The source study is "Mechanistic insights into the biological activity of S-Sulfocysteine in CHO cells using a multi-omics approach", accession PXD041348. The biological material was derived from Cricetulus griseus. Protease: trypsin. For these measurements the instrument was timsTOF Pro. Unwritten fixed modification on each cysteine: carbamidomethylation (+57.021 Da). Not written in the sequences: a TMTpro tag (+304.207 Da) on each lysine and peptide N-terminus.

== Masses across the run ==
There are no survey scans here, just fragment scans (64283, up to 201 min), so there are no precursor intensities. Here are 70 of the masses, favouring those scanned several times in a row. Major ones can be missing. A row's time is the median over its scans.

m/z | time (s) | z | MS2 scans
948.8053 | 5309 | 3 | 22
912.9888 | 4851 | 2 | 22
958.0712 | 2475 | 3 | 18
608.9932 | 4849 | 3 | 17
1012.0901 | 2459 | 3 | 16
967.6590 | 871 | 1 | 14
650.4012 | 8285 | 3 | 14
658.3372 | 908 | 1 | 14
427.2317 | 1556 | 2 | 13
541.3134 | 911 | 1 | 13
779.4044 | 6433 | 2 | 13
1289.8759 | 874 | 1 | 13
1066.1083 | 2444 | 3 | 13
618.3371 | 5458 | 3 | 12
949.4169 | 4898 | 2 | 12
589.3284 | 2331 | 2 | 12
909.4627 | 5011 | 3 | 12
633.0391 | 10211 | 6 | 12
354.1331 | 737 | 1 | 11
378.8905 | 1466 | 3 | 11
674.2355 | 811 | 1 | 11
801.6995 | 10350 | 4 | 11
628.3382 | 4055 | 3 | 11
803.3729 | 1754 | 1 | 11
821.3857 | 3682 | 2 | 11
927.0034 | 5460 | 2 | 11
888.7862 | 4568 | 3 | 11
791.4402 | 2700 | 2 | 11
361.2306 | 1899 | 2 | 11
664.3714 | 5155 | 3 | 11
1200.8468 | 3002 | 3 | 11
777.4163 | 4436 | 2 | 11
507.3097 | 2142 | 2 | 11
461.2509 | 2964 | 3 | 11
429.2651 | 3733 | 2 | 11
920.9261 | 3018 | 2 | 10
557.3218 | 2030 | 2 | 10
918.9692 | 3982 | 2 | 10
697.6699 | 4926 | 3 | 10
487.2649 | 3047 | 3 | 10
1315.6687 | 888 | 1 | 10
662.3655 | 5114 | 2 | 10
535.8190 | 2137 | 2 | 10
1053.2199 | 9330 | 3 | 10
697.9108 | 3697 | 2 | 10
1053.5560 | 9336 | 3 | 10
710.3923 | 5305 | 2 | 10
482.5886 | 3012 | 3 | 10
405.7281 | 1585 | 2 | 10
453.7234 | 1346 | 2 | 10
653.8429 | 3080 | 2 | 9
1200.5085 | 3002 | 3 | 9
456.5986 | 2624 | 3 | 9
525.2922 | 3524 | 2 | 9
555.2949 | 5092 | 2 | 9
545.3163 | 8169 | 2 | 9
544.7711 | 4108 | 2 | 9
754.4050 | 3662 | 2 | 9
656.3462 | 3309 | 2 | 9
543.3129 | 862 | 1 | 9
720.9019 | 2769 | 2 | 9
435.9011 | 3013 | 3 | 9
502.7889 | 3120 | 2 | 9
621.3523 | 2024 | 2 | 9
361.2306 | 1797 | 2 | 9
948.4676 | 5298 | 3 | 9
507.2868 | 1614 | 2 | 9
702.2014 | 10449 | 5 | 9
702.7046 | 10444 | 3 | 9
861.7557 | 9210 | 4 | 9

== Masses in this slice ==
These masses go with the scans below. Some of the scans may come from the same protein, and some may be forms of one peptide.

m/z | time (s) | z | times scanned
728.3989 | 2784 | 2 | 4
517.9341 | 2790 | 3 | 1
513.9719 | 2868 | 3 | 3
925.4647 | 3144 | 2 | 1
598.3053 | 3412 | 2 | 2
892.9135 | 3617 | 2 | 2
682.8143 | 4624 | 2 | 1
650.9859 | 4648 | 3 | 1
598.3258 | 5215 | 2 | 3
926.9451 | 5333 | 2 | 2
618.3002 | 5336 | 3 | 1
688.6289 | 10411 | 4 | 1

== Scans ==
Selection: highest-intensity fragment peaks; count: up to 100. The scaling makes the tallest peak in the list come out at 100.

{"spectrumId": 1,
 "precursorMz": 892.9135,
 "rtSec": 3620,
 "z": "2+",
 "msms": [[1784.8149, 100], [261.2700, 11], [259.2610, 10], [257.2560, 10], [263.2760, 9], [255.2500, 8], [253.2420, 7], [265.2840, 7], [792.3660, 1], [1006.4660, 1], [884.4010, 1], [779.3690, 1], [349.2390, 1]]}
Peptide call: ACQDVDECQLSR (low)
Fragment annotation: [(779.3690, "b4"), (792.3660, "y6"), (884.4010, "precursor-NH3 2+"), (1006.4660, "y8"), (1784.8149, "precursor")]

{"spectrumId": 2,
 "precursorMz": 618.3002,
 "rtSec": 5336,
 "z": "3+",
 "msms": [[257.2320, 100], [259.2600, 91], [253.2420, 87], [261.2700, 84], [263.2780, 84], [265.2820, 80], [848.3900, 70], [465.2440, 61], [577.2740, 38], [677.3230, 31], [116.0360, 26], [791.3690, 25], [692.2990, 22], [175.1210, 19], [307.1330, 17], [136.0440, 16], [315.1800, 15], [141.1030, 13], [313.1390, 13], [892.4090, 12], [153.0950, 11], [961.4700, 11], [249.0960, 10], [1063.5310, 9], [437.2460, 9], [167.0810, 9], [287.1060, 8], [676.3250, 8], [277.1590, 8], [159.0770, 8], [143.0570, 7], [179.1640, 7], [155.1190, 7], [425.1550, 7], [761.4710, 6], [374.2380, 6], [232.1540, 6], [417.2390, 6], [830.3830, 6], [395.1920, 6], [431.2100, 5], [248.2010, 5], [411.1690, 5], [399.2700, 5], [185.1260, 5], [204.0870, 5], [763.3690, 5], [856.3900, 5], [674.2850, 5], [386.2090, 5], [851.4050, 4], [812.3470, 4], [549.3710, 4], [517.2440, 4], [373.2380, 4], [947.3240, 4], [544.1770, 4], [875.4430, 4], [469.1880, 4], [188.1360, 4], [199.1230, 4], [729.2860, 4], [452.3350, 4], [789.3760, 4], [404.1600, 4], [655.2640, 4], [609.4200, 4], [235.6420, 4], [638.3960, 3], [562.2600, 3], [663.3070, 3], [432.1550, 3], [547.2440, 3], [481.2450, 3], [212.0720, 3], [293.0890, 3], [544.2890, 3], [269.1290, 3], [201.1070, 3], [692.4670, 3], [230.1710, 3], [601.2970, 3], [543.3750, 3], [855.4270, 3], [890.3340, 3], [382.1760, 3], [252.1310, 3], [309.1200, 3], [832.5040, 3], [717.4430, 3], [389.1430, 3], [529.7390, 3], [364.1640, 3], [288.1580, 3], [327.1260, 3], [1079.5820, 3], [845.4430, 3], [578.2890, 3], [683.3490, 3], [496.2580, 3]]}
Peptide call: CPDNTLGVDCIER (very high)
Fragment annotation: [(175.1210, "y1"), (327.1260, "PDN internal"), (417.2390, "y3"), (432.1550, "GVDC internal"), (437.2460, "a1"), (465.2440, "b1"), (481.2450, "y8 2+"), (544.2890, "b2-H2O"), (577.2740, "y4"), (674.2850, "y5-H2O"), (677.3230, "b3"), (692.2990, "y5"), (763.3690, "a4"), (791.3690, "b4"), (830.3830, "y7-H2O"), (848.3900, "y7"), (892.4090, "b5"), (961.4700, "y8")]

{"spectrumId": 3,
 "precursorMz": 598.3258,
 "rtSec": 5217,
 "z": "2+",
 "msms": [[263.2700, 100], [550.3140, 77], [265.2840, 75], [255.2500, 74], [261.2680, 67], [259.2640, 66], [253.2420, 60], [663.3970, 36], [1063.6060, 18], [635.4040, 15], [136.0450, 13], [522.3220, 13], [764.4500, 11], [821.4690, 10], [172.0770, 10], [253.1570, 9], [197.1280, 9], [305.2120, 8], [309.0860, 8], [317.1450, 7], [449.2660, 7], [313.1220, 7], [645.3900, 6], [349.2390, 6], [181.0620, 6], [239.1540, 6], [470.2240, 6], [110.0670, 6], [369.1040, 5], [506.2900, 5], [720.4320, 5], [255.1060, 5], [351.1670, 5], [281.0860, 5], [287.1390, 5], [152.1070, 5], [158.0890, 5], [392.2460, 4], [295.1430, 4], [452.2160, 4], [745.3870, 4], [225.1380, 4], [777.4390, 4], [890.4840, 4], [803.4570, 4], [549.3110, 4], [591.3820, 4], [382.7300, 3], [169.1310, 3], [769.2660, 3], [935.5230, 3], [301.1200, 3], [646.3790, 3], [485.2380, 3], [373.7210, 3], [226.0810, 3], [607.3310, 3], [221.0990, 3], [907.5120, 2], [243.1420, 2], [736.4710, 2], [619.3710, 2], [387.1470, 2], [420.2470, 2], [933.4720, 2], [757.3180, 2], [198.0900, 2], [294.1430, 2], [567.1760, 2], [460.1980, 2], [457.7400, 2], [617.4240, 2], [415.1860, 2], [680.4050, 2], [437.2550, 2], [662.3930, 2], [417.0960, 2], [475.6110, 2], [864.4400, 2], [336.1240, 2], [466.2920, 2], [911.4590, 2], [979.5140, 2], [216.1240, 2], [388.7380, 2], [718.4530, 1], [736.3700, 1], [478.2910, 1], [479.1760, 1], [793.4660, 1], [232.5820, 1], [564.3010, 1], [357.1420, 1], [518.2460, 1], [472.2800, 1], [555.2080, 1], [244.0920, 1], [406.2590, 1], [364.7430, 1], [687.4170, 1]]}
Peptide call: SGTITGNEL (very high)
Fragment annotation: [(305.2120, "intact tag"), (392.2460, "b1"), (415.1860, "y4-NH3"), (449.2660, "b2"), (522.3220, "a3"), (550.3140, "b3"), (635.4040, "a4"), (645.3900, "b4-H2O"), (663.3970, "b4"), (764.4500, "b5"), (803.4570, "b6-H2O"), (821.4690, "b6"), (907.5120, "a7"), (935.5230, "b7")]

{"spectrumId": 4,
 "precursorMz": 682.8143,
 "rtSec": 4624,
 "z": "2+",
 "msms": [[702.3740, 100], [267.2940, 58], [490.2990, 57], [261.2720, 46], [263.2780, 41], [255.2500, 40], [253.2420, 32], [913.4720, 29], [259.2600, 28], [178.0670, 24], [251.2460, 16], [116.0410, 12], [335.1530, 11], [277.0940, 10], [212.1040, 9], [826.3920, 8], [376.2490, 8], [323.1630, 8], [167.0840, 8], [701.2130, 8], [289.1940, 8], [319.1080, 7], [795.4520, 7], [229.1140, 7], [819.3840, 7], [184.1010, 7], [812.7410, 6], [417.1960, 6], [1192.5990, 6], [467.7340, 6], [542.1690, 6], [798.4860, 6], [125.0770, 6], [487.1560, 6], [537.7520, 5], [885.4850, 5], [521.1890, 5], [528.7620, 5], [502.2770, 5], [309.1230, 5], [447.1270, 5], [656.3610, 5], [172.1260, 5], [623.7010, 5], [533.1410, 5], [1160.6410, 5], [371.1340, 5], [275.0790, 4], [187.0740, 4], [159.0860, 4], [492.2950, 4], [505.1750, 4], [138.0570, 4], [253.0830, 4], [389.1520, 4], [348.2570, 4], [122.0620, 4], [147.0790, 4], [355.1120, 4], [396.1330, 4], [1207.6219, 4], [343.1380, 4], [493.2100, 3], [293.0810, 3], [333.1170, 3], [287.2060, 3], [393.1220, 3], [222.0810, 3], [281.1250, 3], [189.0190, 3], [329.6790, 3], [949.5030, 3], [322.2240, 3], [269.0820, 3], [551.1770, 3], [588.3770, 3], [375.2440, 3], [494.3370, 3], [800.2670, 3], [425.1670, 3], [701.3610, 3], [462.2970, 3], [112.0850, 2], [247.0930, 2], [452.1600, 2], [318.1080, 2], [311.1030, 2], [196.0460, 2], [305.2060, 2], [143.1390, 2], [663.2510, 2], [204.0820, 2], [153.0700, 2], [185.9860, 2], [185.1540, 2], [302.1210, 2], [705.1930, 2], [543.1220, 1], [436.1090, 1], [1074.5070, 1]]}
Peptide call: ANPDPNCCL (moderate)
Fragment annotation: [(348.2570, "a1"), (376.2490, "b1"), (452.1600, "y3"), (462.2970, "a2"), (487.1560, "DPNC internal"), (490.2990, "b2"), (663.2510, "y5"), (702.3740, "b4"), (913.4720, "b6")]

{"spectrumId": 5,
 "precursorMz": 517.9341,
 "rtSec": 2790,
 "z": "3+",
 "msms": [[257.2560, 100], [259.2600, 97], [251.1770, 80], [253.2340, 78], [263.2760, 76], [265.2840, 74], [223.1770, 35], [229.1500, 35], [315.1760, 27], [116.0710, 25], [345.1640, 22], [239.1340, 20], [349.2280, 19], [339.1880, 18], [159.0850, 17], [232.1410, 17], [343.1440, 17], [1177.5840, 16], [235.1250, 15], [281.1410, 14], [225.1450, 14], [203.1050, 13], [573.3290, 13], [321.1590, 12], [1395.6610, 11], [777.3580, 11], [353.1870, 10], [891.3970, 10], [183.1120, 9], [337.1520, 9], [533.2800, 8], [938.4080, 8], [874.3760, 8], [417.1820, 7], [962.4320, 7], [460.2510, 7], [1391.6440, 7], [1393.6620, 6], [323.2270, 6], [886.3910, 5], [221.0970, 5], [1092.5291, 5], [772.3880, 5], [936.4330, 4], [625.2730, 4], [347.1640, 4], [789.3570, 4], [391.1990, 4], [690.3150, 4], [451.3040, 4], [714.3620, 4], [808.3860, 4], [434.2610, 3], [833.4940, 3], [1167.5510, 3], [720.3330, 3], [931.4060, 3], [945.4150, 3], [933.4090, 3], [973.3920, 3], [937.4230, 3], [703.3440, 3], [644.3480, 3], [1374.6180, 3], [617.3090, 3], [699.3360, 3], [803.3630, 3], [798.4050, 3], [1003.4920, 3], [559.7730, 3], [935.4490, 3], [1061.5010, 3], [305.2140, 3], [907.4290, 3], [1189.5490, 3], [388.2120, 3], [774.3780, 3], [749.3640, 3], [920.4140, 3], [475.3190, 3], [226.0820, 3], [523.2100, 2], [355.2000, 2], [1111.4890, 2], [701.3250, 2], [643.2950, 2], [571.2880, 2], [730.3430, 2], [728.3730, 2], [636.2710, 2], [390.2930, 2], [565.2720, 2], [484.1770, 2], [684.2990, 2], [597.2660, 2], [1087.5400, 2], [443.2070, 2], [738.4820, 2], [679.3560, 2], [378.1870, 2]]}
Peptide call: ERANGMELDGR (high)
Fragment annotation: [(232.1410, "y2"), (305.2140, "intact tag"), (347.1640, "y3"), (434.2610, "b1"), (460.2510, "y4"), (559.7730, "y10 2+"), (571.2880, "y5-H2O"), (573.3290, "b2-NH3"), (720.3330, "y6"), (777.3580, "y7"), (874.3760, "y8-NH3"), (891.3970, "y8"), (945.4150, "y9-NH3"), (962.4320, "y9"), (1092.5291, "b7")]

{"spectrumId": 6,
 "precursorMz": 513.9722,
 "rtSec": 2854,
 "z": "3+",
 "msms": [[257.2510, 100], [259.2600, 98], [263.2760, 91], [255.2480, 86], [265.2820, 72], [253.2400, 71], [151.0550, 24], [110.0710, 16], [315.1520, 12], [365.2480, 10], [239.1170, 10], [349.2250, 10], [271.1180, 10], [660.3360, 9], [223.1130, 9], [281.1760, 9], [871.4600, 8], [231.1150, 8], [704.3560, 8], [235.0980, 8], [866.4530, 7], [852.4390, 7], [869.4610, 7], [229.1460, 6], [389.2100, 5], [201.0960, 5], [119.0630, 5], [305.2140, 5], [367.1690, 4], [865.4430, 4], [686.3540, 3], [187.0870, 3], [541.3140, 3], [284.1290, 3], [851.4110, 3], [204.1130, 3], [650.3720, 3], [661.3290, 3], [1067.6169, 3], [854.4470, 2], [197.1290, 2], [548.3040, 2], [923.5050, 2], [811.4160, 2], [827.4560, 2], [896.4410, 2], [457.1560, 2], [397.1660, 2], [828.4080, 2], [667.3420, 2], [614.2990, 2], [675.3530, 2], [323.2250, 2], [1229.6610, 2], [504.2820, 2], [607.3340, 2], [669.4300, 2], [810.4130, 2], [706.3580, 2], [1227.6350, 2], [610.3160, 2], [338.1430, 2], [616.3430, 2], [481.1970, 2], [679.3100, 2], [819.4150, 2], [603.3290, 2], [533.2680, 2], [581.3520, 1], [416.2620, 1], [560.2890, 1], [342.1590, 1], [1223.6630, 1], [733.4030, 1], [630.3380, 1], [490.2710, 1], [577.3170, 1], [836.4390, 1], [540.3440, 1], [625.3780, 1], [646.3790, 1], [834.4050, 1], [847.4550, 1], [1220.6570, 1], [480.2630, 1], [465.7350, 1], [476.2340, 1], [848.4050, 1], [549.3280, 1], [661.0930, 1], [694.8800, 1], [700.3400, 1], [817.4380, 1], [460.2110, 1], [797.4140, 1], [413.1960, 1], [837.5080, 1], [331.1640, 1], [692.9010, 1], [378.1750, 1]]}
Peptide call: unassigned

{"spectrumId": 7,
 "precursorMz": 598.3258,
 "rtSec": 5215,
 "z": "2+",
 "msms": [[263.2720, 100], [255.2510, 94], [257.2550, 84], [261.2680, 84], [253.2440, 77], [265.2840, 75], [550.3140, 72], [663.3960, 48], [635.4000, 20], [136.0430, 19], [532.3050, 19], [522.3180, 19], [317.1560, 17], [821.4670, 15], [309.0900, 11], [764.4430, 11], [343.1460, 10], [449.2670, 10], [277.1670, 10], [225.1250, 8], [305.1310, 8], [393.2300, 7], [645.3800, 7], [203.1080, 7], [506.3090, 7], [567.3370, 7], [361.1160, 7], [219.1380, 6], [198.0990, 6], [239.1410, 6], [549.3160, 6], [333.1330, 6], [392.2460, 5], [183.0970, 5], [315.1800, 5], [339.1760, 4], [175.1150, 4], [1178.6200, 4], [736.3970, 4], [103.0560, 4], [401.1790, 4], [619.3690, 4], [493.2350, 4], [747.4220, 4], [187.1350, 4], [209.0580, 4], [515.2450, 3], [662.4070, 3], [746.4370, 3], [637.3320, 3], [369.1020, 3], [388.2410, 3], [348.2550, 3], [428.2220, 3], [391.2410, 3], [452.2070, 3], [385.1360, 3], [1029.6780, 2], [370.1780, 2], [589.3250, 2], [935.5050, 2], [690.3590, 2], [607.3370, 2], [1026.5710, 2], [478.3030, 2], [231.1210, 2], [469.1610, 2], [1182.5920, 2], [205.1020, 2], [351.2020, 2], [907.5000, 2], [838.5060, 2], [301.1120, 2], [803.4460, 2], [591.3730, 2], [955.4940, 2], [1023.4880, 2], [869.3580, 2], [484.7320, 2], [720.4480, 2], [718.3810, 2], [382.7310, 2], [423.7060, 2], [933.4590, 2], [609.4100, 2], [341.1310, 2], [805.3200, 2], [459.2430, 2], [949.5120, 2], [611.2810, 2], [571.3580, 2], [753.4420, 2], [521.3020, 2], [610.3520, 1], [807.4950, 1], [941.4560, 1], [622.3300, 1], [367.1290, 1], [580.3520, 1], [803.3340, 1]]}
The same precursor as scan 3 and at about the same time. Recurring here: scan 3's b1, b2, b3, b4, b5, b6 and b7.
Peptide call: SGTITGNEL (very high)
Fragment annotation: [(301.1120, "GNE internal"), (392.2460, "b1"), (449.2670, "b2"), (515.2450, "y5-H2O"), (522.3180, "a3"), (532.3050, "b3-H2O"), (550.3140, "b3"), (589.3250, "precursor-H2O 2+"), (635.4000, "a4"), (645.3800, "b4-H2O"), (663.3960, "b4"), (746.4370, "b5-H2O"), (764.4430, "b5"), (821.4670, "b6"), (935.5050, "b7")]

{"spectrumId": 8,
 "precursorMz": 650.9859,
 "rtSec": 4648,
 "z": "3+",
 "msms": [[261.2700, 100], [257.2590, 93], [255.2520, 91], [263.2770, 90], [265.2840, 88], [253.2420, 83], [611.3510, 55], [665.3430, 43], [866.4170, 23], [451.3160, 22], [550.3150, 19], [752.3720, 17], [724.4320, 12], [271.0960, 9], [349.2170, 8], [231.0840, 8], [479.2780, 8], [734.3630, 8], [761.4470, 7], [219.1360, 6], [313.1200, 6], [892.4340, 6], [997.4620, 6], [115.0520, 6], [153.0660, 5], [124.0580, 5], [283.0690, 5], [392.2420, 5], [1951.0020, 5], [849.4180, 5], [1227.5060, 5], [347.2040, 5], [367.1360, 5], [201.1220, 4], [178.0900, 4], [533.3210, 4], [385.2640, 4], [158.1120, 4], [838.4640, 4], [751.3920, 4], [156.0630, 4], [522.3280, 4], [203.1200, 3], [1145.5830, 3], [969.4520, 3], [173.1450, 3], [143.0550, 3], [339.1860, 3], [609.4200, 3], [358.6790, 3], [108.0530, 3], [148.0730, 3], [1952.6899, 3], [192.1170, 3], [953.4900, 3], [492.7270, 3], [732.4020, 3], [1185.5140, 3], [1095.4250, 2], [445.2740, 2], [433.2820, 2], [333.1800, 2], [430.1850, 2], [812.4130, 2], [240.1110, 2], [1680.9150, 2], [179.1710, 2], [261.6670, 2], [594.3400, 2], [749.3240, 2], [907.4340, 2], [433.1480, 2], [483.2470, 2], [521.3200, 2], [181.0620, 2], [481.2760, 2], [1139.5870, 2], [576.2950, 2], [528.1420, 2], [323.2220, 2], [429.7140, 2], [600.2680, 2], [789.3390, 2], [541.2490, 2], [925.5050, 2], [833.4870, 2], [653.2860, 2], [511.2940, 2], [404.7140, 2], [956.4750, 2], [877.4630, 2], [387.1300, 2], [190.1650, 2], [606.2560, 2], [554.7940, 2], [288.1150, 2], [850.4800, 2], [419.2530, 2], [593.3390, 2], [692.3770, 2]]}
Peptide call: SSADSNMDDICK (very high)
Fragment annotation: [(392.2420, "b1"), (451.3160, "y1"), (479.2780, "b2"), (522.3280, "a3"), (550.3150, "b3"), (593.3390, "y2-H2O"), (611.3510, "y2"), (665.3430, "b4"), (724.4320, "y3"), (734.3630, "b5-H2O"), (752.3720, "b5"), (866.4170, "b6"), (997.4620, "b7"), (1227.5060, "b9")]

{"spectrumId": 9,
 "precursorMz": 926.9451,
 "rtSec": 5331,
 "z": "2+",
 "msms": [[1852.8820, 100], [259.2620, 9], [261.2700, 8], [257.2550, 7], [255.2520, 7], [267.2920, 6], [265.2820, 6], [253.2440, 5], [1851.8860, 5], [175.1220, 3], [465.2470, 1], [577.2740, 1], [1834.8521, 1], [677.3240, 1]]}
Same neutral mass as scan 2, in a different charge state and at about the same time. Recurring here: scan 2's b1, b3, y1 and y4.
Peptide call: CPDNTLGVDCIER (high)
Fragment annotation: [(175.1220, "y1"), (465.2470, "b1"), (577.2740, "y4"), (677.3240, "b3"), (1852.8820, "precursor")]

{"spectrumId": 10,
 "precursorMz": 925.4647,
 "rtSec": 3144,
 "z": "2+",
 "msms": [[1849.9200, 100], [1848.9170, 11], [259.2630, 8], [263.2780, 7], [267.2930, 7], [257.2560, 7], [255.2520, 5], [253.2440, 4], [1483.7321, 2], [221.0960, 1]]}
Peptide call: EATSSNPEAGEGQIR (low)
Fragment annotation: [(1849.9200, "precursor")]

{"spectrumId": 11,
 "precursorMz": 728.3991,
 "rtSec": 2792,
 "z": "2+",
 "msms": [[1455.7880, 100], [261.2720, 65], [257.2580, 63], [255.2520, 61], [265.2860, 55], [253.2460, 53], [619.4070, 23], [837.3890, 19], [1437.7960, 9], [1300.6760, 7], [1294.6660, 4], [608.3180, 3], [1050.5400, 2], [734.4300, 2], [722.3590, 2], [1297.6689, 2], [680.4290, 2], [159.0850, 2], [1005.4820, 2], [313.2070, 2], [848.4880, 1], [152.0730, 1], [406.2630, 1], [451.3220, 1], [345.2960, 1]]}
Peptide call: TSDNDPAK (high)
Fragment annotation: [(406.2630, "b1"), (451.3220, "y1"), (608.3180, "b3"), (619.4070, "y3"), (722.3590, "b4"), (734.4300, "y4"), (837.3890, "b5"), (848.4880, "y5"), (1005.4820, "b7"), (1050.5400, "y7"), (1455.7880, "precursor")]

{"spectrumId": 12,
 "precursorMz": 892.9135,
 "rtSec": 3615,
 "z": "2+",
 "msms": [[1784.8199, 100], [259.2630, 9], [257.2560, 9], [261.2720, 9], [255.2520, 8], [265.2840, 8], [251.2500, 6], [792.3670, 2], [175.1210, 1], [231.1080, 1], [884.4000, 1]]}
Peptide call: ACQDVDECQLSR (low)
Fragment annotation: [(175.1210, "y1"), (792.3670, "y6"), (884.4000, "precursor-NH3 2+"), (1784.8199, "precursor")]

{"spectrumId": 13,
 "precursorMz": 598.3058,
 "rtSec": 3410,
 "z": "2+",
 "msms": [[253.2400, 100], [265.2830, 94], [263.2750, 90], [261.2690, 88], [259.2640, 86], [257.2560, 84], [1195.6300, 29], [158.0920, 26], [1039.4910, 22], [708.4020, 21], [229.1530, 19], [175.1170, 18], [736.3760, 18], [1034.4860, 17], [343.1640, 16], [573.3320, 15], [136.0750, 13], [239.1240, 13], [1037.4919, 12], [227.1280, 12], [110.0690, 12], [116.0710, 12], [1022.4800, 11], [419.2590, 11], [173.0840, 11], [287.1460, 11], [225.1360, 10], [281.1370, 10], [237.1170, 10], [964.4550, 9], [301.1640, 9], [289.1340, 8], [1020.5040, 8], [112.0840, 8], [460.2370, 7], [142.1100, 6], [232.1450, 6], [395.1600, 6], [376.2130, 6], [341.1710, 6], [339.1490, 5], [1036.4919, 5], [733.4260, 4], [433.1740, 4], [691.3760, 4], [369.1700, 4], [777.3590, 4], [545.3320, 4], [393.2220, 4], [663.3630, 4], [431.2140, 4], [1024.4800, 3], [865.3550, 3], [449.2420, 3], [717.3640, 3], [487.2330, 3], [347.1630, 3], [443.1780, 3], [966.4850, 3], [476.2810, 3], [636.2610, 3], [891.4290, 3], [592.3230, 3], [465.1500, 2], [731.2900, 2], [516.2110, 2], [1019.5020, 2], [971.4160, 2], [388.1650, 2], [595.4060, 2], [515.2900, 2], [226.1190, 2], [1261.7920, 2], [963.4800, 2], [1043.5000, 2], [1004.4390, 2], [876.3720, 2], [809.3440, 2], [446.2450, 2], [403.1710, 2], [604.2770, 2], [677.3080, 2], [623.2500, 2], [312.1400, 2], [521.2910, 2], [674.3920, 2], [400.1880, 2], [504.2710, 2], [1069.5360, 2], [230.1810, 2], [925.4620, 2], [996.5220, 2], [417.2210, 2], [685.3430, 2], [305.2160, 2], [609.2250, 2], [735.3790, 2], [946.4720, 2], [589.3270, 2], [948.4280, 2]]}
Against scan 5, the neutral mass is about 356.18 Da lighter. Recurring here: scan 5's y2, y3 and y7.
Peptide call: NGMELDGR (low)
Fragment annotation: [(158.0920, "y1-NH3"), (175.1170, "y1"), (232.1450, "y2"), (305.2160, "intact tag"), (347.1630, "y3"), (419.2590, "b1"), (476.2810, "b2"), (736.3760, "b4"), (777.3590, "y7"), (946.4720, "b6-H2O"), (964.4550, "b6")]

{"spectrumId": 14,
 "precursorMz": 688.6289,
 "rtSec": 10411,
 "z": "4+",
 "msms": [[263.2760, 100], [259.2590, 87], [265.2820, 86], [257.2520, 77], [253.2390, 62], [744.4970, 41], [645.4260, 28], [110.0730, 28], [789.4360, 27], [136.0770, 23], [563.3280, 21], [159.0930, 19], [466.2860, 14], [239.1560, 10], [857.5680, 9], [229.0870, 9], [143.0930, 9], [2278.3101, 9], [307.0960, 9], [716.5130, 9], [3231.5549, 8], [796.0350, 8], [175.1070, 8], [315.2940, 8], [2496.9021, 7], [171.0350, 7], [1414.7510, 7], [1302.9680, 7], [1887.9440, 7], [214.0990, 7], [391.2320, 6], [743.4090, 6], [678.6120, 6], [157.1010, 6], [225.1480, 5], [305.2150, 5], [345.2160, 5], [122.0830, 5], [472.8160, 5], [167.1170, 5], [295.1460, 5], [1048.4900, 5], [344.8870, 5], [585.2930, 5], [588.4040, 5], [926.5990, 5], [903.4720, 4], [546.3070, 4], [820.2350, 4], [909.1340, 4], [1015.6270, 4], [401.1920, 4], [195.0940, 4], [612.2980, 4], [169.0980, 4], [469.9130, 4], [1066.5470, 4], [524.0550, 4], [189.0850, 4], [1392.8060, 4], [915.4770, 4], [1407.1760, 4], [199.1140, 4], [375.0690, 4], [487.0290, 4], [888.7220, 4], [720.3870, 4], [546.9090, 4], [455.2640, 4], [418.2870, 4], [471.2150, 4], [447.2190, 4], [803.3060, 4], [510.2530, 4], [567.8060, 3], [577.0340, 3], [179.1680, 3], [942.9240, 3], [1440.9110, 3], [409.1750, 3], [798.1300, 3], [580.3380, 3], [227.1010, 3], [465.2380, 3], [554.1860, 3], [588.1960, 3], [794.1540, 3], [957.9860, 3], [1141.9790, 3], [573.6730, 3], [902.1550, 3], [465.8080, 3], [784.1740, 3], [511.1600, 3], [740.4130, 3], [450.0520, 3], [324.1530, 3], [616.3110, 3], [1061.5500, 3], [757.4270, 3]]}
Peptide call: ILGGVISAISEAAAQYNPEPPPPR (high)
Fragment annotation: [(136.0770, "imm. Y"), (305.2150, "intact tag"), (466.2860, "y4"), (546.3070, "y5-NH3"), (563.3280, "y5"), (588.4040, "b3"), (645.4260, "b4"), (744.4970, "b5"), (789.4360, "y7"), (857.5680, "b6"), (903.4720, "y8"), (926.5990, "b7-H2O"), (1015.6270, "b8"), (1066.5470, "y9")]

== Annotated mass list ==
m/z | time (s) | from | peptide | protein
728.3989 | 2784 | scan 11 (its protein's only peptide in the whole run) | TSDNDPAK | Dap3 (rests on one peptide)
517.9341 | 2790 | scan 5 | ERANGMELDGR | Tra2b
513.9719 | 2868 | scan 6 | not assigned | -
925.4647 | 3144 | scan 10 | EATSSNPEAGEGQIR (uncertain) | Isca2, if the peptide is right
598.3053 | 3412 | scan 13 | NGMELDGR (uncertain) | Tra2b, if the peptide is right
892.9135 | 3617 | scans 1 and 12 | ACQDVDECQLSR (uncertain) | Nidogen-1 (A0A8C2LYQ4), if the peptide is right
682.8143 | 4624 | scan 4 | ANPDPNCCL (uncertain) | Tra2b, if the peptide is right
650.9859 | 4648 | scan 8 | SSADSNMDDICK | Washc5
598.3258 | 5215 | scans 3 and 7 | SGTITGNEL | Calpain, small subunit 1 (A0A8C2MLT8)
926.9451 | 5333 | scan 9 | CPDNTLGVDCIER | Nidogen-1 (A0A8C2LYQ4)
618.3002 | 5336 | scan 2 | CPDNTLGVDCIER | Nidogen-1 (A0A8C2LYQ4)
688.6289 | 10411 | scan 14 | ILGGVISAISEAAAQYNPEPPPPR | Calpain, small subunit 1 (A0A8C2MLT8)

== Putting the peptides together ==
- Scans 3, 7 and 14: 2 peptides of Calpain, small subunit 1 (A0A8C2MLT8). These scans cover residues 66-89 and 191-199 of its 273 residues.